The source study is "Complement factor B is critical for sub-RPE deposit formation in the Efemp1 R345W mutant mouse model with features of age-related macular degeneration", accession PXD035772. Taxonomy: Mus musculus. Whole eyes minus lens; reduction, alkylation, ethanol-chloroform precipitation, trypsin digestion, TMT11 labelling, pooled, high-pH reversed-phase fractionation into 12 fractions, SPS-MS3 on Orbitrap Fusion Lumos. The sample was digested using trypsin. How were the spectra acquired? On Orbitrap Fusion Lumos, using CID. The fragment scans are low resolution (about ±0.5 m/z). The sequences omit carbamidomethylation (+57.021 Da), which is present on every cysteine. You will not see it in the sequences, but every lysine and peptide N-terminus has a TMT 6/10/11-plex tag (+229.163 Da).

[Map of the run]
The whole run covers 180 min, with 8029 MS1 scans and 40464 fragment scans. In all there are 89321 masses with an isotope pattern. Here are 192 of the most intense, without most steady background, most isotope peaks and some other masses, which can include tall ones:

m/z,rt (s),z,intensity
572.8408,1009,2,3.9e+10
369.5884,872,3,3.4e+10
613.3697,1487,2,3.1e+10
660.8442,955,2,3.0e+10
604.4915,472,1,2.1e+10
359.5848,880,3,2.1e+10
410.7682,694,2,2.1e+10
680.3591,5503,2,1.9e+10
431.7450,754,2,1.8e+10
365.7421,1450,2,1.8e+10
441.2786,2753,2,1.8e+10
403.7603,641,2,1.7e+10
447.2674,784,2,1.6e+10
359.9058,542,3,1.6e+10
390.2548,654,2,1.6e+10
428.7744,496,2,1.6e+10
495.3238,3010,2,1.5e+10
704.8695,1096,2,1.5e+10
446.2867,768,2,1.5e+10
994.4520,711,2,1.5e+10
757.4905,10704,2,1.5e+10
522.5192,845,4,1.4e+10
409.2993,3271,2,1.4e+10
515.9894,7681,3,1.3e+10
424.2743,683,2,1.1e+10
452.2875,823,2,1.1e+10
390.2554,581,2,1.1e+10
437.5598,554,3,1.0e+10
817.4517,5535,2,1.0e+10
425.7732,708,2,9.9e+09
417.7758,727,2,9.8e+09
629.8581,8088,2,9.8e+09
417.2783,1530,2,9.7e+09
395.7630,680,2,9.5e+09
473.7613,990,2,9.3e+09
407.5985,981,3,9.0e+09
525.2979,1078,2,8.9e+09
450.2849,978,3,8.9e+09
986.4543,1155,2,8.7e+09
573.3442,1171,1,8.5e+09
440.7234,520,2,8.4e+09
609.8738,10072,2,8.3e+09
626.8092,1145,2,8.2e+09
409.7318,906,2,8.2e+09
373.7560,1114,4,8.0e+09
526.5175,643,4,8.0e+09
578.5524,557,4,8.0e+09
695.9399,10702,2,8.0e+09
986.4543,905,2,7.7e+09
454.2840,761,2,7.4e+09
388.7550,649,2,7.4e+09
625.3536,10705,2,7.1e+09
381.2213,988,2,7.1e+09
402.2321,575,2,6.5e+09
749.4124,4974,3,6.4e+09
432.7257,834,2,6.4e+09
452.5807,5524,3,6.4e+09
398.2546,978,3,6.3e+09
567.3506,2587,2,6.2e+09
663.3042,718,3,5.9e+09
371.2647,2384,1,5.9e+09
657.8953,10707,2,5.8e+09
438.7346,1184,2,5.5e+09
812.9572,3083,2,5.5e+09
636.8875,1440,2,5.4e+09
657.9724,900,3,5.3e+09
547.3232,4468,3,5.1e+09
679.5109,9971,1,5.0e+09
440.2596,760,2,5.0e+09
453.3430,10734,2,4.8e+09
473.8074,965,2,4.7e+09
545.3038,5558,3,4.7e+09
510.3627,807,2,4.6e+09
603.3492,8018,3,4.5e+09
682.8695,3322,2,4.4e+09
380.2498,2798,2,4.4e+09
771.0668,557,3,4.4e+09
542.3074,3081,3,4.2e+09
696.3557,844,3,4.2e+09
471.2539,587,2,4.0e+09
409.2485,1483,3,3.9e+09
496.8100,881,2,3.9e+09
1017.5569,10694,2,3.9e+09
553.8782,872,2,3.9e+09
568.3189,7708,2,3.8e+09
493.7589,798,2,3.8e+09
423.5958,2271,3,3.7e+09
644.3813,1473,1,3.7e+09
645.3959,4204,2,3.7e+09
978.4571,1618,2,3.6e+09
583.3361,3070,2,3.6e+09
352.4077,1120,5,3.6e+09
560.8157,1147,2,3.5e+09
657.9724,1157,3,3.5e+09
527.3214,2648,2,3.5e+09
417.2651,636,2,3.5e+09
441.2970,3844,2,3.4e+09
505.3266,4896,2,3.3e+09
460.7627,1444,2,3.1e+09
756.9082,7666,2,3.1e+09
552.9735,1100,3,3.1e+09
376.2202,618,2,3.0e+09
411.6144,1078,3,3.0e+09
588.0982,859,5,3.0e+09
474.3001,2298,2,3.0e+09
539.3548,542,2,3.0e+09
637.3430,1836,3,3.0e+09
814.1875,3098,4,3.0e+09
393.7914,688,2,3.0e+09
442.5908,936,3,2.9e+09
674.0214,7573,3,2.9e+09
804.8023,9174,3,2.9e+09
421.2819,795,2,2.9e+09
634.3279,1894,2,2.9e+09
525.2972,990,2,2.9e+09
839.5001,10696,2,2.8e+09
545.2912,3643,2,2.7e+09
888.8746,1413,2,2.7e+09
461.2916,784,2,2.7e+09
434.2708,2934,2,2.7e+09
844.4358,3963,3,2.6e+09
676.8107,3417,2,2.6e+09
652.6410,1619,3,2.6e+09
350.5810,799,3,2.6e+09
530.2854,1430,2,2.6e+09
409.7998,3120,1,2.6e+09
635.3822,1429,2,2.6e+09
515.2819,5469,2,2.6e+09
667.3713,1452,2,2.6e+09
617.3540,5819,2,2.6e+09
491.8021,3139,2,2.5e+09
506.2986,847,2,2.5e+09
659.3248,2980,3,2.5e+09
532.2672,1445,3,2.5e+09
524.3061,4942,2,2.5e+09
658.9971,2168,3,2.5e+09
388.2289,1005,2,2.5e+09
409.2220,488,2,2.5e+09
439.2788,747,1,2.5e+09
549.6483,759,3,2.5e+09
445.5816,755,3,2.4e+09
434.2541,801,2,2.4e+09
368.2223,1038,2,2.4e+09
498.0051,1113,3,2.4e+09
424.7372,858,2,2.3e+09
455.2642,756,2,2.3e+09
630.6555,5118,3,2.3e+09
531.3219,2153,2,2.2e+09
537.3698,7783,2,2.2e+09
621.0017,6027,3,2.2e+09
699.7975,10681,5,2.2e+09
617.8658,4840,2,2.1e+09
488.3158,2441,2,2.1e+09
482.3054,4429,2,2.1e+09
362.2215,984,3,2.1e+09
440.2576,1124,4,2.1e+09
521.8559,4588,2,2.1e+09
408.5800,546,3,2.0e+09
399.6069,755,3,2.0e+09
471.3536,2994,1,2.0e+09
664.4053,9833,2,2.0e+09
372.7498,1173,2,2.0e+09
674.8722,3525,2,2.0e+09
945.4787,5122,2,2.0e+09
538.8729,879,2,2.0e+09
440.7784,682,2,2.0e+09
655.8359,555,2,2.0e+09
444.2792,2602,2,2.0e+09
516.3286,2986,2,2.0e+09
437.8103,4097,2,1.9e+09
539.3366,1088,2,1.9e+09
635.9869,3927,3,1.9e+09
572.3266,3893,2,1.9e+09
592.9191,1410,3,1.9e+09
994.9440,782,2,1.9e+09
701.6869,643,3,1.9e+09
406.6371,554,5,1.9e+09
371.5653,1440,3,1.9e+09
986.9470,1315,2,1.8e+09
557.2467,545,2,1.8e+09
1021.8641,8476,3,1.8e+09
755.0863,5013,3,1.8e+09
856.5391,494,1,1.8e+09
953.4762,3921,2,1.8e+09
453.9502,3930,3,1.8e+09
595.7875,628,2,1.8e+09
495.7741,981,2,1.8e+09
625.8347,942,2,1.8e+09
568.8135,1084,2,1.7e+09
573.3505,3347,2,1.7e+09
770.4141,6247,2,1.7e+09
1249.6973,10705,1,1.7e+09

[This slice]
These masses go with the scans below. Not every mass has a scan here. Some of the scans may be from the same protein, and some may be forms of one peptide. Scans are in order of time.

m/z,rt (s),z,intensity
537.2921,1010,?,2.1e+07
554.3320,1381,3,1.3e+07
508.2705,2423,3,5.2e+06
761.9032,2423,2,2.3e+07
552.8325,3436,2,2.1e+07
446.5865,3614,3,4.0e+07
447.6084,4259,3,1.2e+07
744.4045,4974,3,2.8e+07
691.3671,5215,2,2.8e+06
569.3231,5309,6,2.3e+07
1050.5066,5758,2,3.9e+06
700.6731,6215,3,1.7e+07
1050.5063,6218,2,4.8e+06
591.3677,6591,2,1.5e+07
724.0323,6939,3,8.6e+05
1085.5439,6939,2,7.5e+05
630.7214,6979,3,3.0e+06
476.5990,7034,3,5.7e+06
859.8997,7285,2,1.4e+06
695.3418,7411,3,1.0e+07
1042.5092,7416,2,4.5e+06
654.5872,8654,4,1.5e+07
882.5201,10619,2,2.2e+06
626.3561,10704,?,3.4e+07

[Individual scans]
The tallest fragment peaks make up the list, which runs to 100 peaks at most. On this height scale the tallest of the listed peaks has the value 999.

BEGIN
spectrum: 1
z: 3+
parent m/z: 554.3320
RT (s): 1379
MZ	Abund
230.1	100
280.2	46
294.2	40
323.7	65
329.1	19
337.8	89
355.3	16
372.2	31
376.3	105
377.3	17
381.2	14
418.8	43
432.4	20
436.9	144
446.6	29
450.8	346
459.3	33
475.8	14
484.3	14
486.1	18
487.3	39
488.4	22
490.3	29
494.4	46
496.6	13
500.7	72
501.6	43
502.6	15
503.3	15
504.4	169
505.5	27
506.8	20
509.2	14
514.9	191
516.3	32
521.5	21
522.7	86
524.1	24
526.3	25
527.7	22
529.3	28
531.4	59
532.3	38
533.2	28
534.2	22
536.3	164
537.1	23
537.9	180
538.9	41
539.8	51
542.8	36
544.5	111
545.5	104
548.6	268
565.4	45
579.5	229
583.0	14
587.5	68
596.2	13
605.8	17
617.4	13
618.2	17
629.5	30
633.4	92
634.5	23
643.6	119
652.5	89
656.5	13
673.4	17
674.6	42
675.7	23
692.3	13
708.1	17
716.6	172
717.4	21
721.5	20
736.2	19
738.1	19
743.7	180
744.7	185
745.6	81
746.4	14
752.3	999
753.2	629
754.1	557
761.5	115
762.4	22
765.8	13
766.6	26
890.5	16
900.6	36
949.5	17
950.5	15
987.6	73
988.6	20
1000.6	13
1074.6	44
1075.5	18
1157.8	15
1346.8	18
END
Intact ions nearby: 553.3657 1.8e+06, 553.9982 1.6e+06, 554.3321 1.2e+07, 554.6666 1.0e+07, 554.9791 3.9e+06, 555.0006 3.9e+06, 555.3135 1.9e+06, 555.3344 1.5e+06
Top candidate: KSPEQEQK (very high)
Assignments: {"y1": 376.3, "y2": 504.4, "y3": 633.4, "y4": 761.5, "y6": 987.6, "y6^2": 494.4, "y7": 1074.6, "y7^2": 537.9, "b1": 587.5, "b2": 674.6, "b2^2": 337.8, "b4": 900.6, "b4^2": 450.8, "b5^2": 514.9, "b6^2": 579.5, "b7^2": 643.6, "y2-NH3": 487.3, "y5-H2O^2": 436.9, "p-H2O^3": 548.6, "y1 iso1": 377.3, "y2 iso1": 505.5, "y3 iso1": 634.5, "b2 iso1": 675.7, "y4 iso1": 762.4, "y6 iso1": 988.6, "y7 iso1": 1075.5}

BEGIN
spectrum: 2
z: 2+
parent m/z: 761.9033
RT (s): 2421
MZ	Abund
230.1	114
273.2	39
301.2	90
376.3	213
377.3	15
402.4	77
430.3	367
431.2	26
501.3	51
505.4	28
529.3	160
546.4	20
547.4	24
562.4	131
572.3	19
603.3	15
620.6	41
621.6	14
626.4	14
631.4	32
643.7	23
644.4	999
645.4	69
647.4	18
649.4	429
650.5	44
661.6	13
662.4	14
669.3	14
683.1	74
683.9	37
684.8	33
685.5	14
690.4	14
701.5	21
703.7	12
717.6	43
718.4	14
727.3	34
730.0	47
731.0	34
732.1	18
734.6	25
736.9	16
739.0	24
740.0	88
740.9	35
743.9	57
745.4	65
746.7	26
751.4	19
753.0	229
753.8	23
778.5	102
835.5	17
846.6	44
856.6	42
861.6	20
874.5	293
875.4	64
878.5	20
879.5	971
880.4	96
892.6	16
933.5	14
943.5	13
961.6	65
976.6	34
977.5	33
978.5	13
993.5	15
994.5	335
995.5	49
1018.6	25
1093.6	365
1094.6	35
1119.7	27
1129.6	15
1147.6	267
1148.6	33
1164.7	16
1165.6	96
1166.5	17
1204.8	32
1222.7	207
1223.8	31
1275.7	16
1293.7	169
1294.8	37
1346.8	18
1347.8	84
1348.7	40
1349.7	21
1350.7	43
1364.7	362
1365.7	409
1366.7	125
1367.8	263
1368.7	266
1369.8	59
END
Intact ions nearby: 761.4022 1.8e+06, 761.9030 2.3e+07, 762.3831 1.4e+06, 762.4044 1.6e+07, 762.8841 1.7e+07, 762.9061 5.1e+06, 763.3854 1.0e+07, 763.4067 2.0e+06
Top candidate: AEVDTESGEK (very high)
Assignments: {"y1": 376.3, "y2": 505.4, "y3": 562.4, "y4": 649.4, "y5": 778.5, "y6": 879.5, "y7": 994.5, "y8": 1093.6, "y8^2": 547.4, "y9": 1222.7, "b1": 301.2, "b2": 430.3, "b3": 529.3, "b4": 644.4, "b5": 745.4, "b6": 874.5, "b7": 961.6, "b8": 1018.6, "b9": 1147.6, "y4-H2O": 631.4, "y6-H2O": 861.6, "y7-H2O": 976.6, "b5-H2O": 727.3, "b6-H2O": 856.6, "b7-H2O": 943.5, "a1": 273.2, "a2": 402.4, "a3": 501.3, "a9": 1119.7, "p-H2O^2": 753.0, "y1 iso1": 377.3, "b2 iso1": 431.2, "b4 iso1": 645.4, "y4 iso1": 650.5, "b6 iso1": 875.4, "y6 iso1": 880.4, "y7 iso1": 995.5, "y8 iso1": 1094.6, "b9 iso1": 1148.6, "y9 iso1": 1223.8}

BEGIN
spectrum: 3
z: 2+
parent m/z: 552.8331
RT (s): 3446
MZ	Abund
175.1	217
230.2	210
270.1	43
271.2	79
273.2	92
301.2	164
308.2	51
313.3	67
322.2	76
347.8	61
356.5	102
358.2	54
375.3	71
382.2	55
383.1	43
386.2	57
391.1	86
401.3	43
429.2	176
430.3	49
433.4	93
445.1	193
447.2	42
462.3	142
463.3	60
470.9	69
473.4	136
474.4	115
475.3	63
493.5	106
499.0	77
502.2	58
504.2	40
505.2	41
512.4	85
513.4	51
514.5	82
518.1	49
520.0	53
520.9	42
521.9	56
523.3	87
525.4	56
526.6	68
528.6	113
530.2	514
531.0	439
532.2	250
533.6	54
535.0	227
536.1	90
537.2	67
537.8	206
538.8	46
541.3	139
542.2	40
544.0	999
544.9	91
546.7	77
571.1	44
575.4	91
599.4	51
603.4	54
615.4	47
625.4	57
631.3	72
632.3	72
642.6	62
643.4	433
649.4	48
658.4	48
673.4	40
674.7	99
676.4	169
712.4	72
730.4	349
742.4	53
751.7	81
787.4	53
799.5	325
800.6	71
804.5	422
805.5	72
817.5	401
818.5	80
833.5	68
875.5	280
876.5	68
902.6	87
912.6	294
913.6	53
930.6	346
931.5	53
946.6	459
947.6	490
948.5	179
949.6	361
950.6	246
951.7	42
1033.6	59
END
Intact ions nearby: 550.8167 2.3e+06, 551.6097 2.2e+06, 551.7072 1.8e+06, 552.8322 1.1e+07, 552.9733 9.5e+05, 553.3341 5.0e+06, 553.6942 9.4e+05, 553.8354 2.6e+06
Top candidate: AQTISSLR (very high)
Assignments: {"y1": 175.1, "y3": 375.3, "y4": 462.3, "y5": 575.4, "y6": 676.4, "y7": 804.5, "b1": 301.2, "b2": 429.2, "b3": 530.2, "b4": 643.4, "b5": 730.4, "b6": 817.5, "b7": 930.6, "y2-NH3": 271.2, "y3-NH3": 358.2, "y6-H2O": 658.4, "y7-NH3": 787.4, "b3-H2O": 512.4, "b4-H2O": 625.4, "b5-H2O": 712.4, "b7-H2O": 912.6, "a1": 273.2, "a2": 401.3, "p-H2O^2": 544.0, "b2 iso1": 430.3, "y4 iso1": 463.3, "y7 iso1": 805.5, "b6 iso1": 818.5, "b7 iso1": 931.5}

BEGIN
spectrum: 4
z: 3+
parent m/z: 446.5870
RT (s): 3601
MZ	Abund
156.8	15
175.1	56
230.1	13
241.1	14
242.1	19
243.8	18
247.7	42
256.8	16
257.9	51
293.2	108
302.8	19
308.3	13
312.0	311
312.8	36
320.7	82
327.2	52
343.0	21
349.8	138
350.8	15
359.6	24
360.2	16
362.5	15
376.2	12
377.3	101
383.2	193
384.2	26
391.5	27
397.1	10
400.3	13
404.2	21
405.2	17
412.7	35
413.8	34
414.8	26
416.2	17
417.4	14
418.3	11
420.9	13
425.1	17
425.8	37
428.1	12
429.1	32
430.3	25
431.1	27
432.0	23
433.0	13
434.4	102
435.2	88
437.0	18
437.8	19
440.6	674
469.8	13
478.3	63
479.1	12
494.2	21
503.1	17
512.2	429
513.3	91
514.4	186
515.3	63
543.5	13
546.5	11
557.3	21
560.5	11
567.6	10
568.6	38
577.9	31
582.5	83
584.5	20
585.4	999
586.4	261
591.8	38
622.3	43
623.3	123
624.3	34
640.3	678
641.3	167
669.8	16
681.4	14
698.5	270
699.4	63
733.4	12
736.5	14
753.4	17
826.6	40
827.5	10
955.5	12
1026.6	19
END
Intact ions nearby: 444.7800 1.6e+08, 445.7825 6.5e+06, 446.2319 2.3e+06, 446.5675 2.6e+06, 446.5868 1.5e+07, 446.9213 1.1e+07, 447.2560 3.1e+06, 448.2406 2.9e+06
Top candidate: IGNALQEAHR (very high)
Assignments: {"y1": 175.1, "y2": 312.0, "y3": 383.2, "y4": 512.2, "y5": 640.3, "y5^2": 320.7, "y6^2": 377.3, "y7^2": 412.7, "b3": 514.4, "b4": 585.4, "b4^2": 293.2, "b5": 698.5, "b5^2": 349.8, "b6": 826.6, "b7^2": 478.3, "b9^2": 582.5, "y4-H2O": 494.2, "y5-H2O": 622.3, "y5-NH3": 623.3, "a4": 557.3, "p-H2O^3": 440.6, "y3 iso1": 384.2, "y4 iso1": 513.3, "b3 iso1": 515.3, "b4 iso1": 586.4, "y5-NH3 iso1": 624.3, "y5 iso1": 641.3, "b5 iso1": 699.4, "b6 iso1": 827.5}

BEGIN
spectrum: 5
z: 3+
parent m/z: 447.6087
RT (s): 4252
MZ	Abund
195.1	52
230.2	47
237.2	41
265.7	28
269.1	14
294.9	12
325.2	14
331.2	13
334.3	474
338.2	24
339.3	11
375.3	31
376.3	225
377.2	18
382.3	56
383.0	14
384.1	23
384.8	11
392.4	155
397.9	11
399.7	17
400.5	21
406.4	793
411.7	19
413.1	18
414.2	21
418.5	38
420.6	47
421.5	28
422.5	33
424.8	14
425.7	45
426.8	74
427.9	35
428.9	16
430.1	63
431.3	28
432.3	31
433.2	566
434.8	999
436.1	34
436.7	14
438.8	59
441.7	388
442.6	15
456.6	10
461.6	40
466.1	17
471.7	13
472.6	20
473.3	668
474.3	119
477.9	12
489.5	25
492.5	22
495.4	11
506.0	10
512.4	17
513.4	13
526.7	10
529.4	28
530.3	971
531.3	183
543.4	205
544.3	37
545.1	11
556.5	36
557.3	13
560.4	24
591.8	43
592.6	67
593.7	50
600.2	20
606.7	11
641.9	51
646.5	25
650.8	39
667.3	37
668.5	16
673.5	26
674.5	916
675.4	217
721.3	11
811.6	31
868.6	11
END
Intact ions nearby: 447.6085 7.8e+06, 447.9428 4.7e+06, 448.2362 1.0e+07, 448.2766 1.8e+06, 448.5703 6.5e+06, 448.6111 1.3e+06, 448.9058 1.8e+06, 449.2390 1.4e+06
Top candidate: TVLMHGPK (very high)
Assignments: {"y1": 376.3, "y2": 473.3, "y3": 530.3, "y4": 667.3, "y4^2": 334.3, "b3": 543.4, "b4": 674.5, "b5^2": 406.4, "b6^2": 434.8, "p-H2O^3": 441.7, "y1 iso1": 377.2, "y2 iso1": 474.3, "y3 iso1": 531.3, "b3 iso1": 544.3, "y4 iso1": 668.5, "b4 iso1": 675.4}

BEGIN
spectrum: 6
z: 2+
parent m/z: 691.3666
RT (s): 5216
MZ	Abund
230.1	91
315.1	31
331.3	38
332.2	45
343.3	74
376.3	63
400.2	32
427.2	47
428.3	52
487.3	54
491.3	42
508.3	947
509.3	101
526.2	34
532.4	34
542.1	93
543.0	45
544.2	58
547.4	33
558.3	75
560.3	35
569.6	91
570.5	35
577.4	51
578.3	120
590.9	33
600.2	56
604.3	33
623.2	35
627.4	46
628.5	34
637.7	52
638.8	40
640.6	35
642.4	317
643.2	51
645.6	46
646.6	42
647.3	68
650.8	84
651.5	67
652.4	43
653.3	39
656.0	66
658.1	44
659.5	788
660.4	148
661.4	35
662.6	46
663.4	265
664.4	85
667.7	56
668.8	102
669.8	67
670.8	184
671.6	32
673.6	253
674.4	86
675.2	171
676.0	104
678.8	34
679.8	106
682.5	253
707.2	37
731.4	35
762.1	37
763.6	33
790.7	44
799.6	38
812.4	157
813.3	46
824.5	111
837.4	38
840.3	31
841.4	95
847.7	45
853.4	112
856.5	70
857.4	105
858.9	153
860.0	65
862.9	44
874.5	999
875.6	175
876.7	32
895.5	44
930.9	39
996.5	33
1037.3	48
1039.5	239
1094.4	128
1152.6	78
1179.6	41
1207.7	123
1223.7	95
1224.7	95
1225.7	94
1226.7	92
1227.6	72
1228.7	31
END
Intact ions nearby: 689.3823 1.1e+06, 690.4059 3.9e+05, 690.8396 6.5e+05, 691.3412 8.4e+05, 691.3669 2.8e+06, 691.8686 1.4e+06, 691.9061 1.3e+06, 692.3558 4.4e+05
Top candidate: LGSAGGSDYGLR (very high)
Assignments: {"y4": 508.3, "y5": 623.2, "y8": 824.5, "y9": 895.5, "y11": 1039.5, "b1": 343.3, "b2": 400.2, "b3": 487.3, "b4": 558.3, "b8": 874.5, "b10": 1094.4, "b11": 1207.7, "y4-NH3": 491.3, "b8-H2O": 856.5, "p-H2O^2": 682.5, "y4 iso1": 509.3, "b8 iso1": 875.6}

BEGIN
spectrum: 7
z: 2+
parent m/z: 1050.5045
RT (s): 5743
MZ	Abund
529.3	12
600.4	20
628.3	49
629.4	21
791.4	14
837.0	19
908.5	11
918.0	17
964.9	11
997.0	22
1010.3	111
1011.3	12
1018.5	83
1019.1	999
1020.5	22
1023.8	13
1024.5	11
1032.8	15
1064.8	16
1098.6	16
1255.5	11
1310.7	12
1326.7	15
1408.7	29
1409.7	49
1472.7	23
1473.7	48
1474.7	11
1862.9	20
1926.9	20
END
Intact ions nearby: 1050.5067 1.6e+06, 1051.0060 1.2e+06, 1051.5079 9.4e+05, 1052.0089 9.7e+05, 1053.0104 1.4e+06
Top candidate: ANNVM(+15.99)SGGTTMYPGIADR (low) or ANNVMSGGTTM(+15.99)YPGIADR (very low) or ANNVMSGGTTMYP(+15.99)GIADR (very low)
Too few site-determining ions to place the modification firmly.
Assignments (first sequence): {"y7": 791.4, "b3": 529.3}

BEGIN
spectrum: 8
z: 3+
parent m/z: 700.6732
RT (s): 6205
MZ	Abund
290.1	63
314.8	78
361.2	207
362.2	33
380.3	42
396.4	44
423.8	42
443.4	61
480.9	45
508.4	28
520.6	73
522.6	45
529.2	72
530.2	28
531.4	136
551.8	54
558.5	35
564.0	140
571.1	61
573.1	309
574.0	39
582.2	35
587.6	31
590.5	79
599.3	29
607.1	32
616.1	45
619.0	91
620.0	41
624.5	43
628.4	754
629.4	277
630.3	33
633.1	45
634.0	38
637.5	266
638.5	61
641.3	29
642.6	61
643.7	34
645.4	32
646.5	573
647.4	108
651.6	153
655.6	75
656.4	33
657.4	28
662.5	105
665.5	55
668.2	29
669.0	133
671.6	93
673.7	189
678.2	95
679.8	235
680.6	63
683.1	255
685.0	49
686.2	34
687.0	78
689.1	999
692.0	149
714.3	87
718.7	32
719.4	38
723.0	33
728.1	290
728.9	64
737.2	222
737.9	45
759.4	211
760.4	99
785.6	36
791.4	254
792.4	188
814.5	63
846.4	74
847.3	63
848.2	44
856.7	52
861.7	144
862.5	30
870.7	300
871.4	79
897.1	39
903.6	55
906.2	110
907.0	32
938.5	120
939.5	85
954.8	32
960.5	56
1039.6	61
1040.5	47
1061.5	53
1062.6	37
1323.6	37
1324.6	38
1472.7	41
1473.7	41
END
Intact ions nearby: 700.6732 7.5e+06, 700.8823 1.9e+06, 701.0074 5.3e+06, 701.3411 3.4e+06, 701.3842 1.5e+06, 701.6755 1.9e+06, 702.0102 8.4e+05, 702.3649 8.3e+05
Top candidate: ANNVMSGGTTM(+15.99)YPGIADR (high)
Assignments: {"y2": 290.1, "y3": 361.2, "y7": 791.4, "y8": 938.5, "y9": 1039.6, "y11^2": 599.3, "y13^2": 671.6, "b3": 529.2, "b5": 759.4, "b6": 846.4, "b7": 903.6, "b8": 960.5, "b9": 1061.5, "b15^2": 870.7, "b16^2": 906.2, "y12-H2O^2": 619.0, "y13-H2O": 1323.6, "y13-H2O^2": 662.5, "b10-H2O^2": 573.1, "b11-H2O^2": 646.5, "b15-H2O^2": 861.7, "b9^2 or y5": 531.4, "y6 or b4": 628.4, "b12-H2O^2 or y14-H2O^2": 728.1, "y14^2 or b12^2": 737.2, "y3 iso1": 362.2, "b3 iso1": 530.2, "b5 iso1": 760.4, "y8 iso1": 939.5, "y9 iso1": 1040.5, "b9 iso1": 1062.6}

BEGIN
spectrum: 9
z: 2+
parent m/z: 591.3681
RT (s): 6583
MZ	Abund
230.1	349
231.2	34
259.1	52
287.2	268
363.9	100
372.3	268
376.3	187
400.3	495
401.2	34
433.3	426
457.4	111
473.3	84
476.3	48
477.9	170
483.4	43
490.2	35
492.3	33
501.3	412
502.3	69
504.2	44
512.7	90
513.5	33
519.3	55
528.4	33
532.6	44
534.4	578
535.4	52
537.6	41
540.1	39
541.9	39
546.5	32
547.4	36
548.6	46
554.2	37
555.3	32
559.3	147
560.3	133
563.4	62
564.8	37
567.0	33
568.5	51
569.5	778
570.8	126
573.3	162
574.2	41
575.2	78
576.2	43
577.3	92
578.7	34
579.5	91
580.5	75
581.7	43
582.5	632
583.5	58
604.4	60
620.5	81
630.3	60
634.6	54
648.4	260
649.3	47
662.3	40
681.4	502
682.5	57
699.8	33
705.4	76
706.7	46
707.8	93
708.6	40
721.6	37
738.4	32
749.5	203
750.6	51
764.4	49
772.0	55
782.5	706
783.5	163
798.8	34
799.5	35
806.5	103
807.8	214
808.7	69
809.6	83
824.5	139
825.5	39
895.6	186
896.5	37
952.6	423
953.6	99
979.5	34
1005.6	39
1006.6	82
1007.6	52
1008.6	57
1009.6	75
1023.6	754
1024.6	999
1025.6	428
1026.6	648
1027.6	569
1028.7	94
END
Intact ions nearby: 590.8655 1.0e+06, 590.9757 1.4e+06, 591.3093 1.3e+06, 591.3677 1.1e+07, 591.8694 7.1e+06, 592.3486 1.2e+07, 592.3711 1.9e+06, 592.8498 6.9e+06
Top candidate: GLTFTGK (very high)
Assignments: {"y1": 376.3, "y2": 433.3, "y3": 534.4, "y4": 681.4, "y5": 782.5, "y6": 895.6, "b1": 287.2, "b2": 400.3, "b3": 501.3, "b4": 648.4, "b5": 749.5, "b6": 806.5, "y5-H2O": 764.4, "b4-H2O": 630.3, "a2": 372.3, "a3": 473.3, "p-H2O^2": 582.5, "b2 iso1": 401.2, "b3 iso1": 502.3, "y3 iso1": 535.4, "b4 iso1": 649.3, "y4 iso1": 682.5, "b5 iso1": 750.6, "y5 iso1": 783.5, "y6 iso1": 896.5}

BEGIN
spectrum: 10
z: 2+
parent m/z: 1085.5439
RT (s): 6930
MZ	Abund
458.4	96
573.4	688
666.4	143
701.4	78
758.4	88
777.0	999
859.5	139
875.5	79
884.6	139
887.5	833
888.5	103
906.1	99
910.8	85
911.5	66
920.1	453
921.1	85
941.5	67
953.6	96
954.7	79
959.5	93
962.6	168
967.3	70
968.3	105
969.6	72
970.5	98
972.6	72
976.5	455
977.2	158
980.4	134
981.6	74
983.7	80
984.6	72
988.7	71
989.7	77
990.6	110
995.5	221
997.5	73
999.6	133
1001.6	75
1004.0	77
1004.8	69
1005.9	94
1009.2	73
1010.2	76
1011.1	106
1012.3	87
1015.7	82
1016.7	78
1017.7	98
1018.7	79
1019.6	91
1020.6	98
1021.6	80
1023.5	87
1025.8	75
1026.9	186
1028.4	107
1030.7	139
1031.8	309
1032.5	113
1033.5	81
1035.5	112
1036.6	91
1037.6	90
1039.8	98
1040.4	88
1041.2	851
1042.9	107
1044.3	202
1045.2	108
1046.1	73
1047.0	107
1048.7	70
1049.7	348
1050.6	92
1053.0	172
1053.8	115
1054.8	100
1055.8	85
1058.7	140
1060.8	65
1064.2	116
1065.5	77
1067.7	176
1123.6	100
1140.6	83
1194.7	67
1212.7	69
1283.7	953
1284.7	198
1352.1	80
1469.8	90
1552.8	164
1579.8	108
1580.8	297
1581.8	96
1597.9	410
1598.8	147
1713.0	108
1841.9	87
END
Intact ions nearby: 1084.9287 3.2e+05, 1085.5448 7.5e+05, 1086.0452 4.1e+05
Top candidate: VEDQGEPRPSLDAGSAIEA (very high)
Assignments: {"y11": 1030.7, "y13": 1283.7, "y15": 1469.8, "y16": 1597.9, "y17": 1713.0, "y18": 1841.9, "b2": 458.4, "b3": 573.4, "b4": 701.4, "b5": 758.4, "b6": 887.5, "b8": 1140.6, "b12": 1552.8, "b12^2": 777.0, "b15^2": 884.6, "b16^2": 920.1, "b17^2": 976.5, "b18^2": 1041.2, "y16-H2O": 1579.8, "y16-NH3": 1580.8, "b8-NH3": 1123.6, "a6": 859.5, "b6 iso1": 888.5, "y13 iso1": 1284.7, "y16-NH3 iso1": 1581.8, "y16 iso1": 1598.8}

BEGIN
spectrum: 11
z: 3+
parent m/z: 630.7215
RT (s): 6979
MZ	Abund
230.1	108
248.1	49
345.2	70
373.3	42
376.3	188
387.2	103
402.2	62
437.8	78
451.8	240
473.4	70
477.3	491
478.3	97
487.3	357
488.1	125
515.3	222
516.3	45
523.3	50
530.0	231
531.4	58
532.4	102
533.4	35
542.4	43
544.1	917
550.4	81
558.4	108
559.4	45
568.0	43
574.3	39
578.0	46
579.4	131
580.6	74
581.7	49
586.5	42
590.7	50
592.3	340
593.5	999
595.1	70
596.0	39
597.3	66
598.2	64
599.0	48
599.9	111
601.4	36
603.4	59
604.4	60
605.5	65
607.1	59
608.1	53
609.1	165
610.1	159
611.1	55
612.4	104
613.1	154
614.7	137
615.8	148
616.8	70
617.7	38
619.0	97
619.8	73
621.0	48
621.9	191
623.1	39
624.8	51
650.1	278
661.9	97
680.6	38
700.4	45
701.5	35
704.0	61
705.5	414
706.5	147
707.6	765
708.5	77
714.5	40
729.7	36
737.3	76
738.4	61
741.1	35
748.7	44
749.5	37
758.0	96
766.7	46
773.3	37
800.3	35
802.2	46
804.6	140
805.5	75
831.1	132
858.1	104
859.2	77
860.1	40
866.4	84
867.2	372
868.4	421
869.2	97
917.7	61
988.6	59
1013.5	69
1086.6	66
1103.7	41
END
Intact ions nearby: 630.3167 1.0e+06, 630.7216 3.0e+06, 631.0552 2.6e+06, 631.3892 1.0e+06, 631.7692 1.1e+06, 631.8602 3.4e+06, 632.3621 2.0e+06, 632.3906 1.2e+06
Top candidate: GKEEALVLDTK (very high)
Assignments: {"y1": 376.3, "y2": 477.3, "y3": 592.3, "y4": 705.5, "y5": 804.6, "y7": 988.6, "b3^2": 387.2, "b4^2": 451.8, "b5^2": 487.3, "b6": 1086.6, "b6^2": 544.1, "b7^2": 593.5, "b8^2": 650.1, "b9^2": 707.6, "b10^2": 758.0, "y3-H2O": 574.3, "y8-H2O^2": 550.4, "y2 iso1": 478.3, "y4 iso1": 706.5, "y5 iso1": 805.5}

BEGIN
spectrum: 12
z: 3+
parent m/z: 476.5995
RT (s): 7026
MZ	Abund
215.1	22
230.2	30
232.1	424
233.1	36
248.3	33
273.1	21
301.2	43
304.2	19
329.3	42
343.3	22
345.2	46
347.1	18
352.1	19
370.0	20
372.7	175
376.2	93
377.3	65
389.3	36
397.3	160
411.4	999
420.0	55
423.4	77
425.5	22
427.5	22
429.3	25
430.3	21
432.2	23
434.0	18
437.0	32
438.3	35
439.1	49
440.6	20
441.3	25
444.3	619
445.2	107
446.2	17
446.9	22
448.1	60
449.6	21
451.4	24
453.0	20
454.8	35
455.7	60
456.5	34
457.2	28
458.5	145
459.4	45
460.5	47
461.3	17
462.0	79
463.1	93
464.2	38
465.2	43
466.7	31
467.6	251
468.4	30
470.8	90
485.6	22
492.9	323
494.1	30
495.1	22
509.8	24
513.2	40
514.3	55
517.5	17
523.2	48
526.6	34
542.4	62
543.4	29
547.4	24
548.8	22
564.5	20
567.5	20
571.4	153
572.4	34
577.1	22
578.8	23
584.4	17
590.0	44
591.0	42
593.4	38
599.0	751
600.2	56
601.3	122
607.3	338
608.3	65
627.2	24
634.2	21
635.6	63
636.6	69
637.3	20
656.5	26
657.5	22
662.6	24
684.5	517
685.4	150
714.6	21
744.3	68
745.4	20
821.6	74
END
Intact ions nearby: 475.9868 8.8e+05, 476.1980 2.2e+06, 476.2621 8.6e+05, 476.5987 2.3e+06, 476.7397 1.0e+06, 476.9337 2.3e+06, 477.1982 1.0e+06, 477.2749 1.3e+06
Top candidate: N(+0.98)LLLHYPDGR (very high)
Assignments: {"y2": 232.1, "y3": 347.1, "y4": 444.3, "y5": 607.3, "y6": 744.3, "y6^2": 372.7, "b1": 345.2, "b3": 571.4, "b4": 684.5, "b5": 821.6, "b5^2": 411.4, "b6^2": 492.9, "b8^2": 599.0, "p-H2O^3": 470.8, "y4 iso1": 445.2, "b3 iso1": 572.4, "y5 iso1": 608.3, "b4 iso1": 685.4, "y6 iso1": 745.4}

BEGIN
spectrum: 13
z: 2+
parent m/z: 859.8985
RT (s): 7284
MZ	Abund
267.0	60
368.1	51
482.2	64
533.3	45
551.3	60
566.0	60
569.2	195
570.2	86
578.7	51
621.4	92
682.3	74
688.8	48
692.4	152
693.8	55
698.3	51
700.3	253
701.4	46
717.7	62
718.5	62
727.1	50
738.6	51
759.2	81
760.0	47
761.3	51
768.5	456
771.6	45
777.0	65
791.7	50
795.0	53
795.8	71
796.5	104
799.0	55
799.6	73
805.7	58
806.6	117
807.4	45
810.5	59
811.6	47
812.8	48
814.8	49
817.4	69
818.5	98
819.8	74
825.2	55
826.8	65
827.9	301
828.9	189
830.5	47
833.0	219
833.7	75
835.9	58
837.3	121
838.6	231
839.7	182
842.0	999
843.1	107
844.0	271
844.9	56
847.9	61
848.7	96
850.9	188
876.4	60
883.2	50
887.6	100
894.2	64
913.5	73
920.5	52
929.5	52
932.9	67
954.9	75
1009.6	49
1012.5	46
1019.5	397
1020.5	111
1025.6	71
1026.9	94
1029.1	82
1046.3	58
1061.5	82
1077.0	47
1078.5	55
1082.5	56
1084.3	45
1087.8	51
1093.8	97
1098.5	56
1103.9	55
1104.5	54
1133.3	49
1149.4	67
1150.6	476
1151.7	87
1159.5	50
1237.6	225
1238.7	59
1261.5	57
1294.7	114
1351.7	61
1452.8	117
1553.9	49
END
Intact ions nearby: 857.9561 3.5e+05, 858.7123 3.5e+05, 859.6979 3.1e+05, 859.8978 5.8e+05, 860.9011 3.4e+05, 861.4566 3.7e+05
Top candidate: DLYANNVMSGGTTM(+15.99) (very high)
Assignments: {"y3": 368.1, "y5": 482.2, "y6": 569.2, "y7": 700.3, "y9": 913.5, "y11": 1098.5, "y12": 1261.5, "b3": 621.4, "b4": 692.4, "b5": 806.6, "b6": 920.5, "b7": 1019.5, "b8": 1150.6, "b9": 1237.6, "b10": 1294.7, "b11": 1351.7, "b12": 1452.8, "b13": 1553.9, "y6-H2O": 551.3, "y7-H2O": 682.3, "p-H2O^2": 850.9, "y6 iso1": 570.2, "y7 iso1": 701.4, "b5 iso1": 807.4, "b7 iso1": 1020.5, "b8 iso1": 1151.7, "b9 iso1": 1238.7}

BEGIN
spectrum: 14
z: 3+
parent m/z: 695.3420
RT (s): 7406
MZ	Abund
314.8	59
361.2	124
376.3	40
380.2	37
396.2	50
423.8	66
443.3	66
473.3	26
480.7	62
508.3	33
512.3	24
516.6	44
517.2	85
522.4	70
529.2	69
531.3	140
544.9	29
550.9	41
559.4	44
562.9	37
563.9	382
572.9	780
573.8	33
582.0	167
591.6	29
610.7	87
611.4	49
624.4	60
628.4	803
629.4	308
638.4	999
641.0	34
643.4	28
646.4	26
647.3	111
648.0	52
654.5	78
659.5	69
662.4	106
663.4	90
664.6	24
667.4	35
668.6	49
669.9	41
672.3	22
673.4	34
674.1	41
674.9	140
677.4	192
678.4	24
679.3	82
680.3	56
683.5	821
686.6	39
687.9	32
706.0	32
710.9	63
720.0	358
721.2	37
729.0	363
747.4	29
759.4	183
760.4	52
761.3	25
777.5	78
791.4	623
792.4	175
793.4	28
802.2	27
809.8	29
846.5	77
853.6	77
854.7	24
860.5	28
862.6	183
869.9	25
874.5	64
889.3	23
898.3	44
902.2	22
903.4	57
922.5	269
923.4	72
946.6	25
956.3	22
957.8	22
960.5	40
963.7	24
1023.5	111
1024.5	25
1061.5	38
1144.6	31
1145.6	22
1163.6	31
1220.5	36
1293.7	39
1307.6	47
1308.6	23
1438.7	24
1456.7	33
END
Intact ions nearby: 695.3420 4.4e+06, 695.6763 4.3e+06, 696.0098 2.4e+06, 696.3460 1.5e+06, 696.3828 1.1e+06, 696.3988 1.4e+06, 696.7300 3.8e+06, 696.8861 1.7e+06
Against scan 8, this peptide measures about 15.99 Da lighter. Recurring here: scan 8's b3, b5, b6, b7, b8, b9, y3 and y7. Shifted by that mass, divided by the ion's charge: that scan's b15^2 to 862.6, y8 to 922.5, y9 to 1023.5.
Top candidate: ANNVMSGGTTMYPGIADR (very high)
Assignments: {"y3": 361.2, "y5": 531.3, "y7": 791.4, "y8": 922.5, "y9": 1023.5, "y10^2": 562.9, "b3": 529.2, "b5": 759.4, "b6": 846.5, "b7": 903.4, "b8": 960.5, "b9": 1061.5, "b10^2": 582.0, "b11": 1293.7, "b11^2": 647.3, "b15^2": 862.6, "y12-H2O^2": 610.7, "b10-H2O": 1144.6, "b10-H2O^2": 572.9, "b11-H2O^2": 638.4, "y6 or b4": 628.4, "b12-H2O^2 or y14-H2O^2": 720.0, "y14^2 or b12^2": 729.0, "b5 iso1": 760.4, "y7 iso1": 792.4, "y8 iso1": 923.4, "y9 iso1": 1024.5}

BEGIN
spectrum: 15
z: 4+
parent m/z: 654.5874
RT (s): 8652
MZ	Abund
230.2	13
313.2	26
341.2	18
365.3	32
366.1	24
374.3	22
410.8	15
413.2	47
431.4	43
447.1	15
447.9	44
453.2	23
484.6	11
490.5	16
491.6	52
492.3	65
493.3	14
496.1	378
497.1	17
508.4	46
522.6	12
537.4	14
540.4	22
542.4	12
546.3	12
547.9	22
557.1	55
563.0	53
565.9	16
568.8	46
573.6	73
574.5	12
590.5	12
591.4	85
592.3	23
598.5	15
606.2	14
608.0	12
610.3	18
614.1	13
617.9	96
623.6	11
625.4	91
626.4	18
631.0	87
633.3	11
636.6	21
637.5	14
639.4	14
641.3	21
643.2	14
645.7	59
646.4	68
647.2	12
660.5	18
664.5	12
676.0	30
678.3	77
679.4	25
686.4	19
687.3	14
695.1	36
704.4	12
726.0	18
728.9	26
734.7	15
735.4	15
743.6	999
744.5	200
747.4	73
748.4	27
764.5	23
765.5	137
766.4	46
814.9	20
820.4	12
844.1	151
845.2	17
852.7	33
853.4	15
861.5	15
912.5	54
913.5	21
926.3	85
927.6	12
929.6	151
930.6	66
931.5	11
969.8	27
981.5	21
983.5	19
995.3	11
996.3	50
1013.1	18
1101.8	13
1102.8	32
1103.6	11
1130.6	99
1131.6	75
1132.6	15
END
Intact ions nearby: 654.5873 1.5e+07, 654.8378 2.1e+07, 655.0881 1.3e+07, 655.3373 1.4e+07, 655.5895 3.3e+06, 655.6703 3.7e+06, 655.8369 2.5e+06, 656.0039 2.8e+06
Top candidate: VYVSSFW(+31.99)PQDYKPDTHR (high)
Assignments: {"y3": 413.2, "y5": 625.4, "y5^2": 313.2, "y8^2": 631.0, "y9^2": 695.1, "y10^2": 743.6, "y10^3": 496.1, "y12^2": 926.3, "y12^3": 617.9, "b2": 492.3, "b3": 591.4, "b5": 765.5, "b6": 912.5, "b7": 1130.6, "y11-NH3^2": 844.1, "b5-H2O": 747.4, "b2 iso1": 493.3, "b3 iso1": 592.3, "y5 iso1": 626.4, "b5-H2O iso1": 748.4, "b5 iso1": 766.4, "b6 iso1": 913.5, "b7 iso1": 1131.6}

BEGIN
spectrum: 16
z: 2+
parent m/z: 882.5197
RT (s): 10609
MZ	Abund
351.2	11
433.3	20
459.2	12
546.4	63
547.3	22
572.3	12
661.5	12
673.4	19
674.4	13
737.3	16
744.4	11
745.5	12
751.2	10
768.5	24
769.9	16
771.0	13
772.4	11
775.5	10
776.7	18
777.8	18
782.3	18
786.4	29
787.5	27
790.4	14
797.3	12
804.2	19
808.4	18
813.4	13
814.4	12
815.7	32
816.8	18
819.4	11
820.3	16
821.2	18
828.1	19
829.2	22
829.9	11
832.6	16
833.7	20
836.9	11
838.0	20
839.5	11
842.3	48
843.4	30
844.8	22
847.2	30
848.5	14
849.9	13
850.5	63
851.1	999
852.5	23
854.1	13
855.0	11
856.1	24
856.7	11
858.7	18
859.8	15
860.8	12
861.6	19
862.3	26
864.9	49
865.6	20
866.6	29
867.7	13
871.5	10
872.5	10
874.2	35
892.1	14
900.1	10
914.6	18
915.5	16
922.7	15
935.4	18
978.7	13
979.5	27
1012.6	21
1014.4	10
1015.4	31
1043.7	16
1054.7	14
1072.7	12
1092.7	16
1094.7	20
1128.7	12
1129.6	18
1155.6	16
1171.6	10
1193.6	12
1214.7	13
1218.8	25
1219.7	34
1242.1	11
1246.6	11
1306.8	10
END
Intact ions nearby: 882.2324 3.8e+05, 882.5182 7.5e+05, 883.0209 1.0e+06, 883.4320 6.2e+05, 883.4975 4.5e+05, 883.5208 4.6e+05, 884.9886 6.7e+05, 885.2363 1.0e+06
Top candidate: TQLTIGM(+15.99)LDLGK (high)
Assignments: {"y3": 546.4, "b5": 786.4, "b9": 1218.8, "b5-H2O": 768.5, "y3 iso1": 547.3}

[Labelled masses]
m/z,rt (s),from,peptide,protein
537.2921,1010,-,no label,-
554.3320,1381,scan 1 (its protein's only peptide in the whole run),KSPEQEQK,Surf6 (rests on one peptide)
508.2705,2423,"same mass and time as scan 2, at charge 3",AEVDTESGEK,Srl
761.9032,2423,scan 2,AEVDTESGEK,Srl
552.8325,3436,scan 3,AQTISSLR,Col6a5
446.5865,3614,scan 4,IGNALQEAHR,Col6a5 (or a close relative)
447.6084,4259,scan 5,TVLMHGPK,Srl (or a close relative)
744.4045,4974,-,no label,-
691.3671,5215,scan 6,LGSAGGSDYGLR,Unc45b
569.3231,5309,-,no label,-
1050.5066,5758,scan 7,ANNVM(+15.99)SGGTTMYPGIADR (site uncertain),Acta1
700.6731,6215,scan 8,ANNVMSGGTTM(+15.99)YPGIADR,Acta1
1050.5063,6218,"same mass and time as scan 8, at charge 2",ANNVMSGGTTM(+15.99)YPGIADR,Acta1
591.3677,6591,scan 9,GLTFTGK,Col6a5
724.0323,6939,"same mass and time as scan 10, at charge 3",VEDQGEPRPSLDAGSAIEA,Srl
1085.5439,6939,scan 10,VEDQGEPRPSLDAGSAIEA,Srl
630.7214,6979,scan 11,GKEEALVLDTK,Unc45b
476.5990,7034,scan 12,N(+0.98)LLLHYPDGR,Srl
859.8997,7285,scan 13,DLYANNVMSGGTTM(+15.99),Acta1
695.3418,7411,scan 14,ANNVMSGGTTMYPGIADR,Acta1
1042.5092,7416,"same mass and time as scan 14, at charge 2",ANNVMSGGTTMYPGIADR,Acta1
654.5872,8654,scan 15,VYVSSFW(+31.99)PQDYKPDTHR,Srl (or a close relative)
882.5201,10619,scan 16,TQLTIGM(+15.99)LDLGK,Col6a5
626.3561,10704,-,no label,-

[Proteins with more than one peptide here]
- Scans 2, 5, 10, 12 and 15: 5 peptides of Isoform 2 of Sarcalumenin (Srl, Q7TQ48-1). These scans cover residues 65-74, 298-326, 572-579 and 725-741 of its 910 residues. 2 of the peptides could also come from a close relative.
- Scans 3, 4, 9 and 16: 4 peptides of Collagen alpha-5(VI) chain (Col6a5, A6H584). These scans cover residues 110-119, 315-322, 549-555 and 1393-1404 of its 2640 residues. 1 of the peptides could also come from a close relative.
- Scans 6 and 11: 2 peptides of Protein unc-45 homolog B (Unc45b, Q8CGY6). These scans cover residues 262-272 and 489-500 of its 931 residues.
- Scans 7, 8, 13 and 14: 2 peptides of Actin, alpha skeletal muscle (Acta1, P68134). These scans cover residues 294-314 of its 377 residues.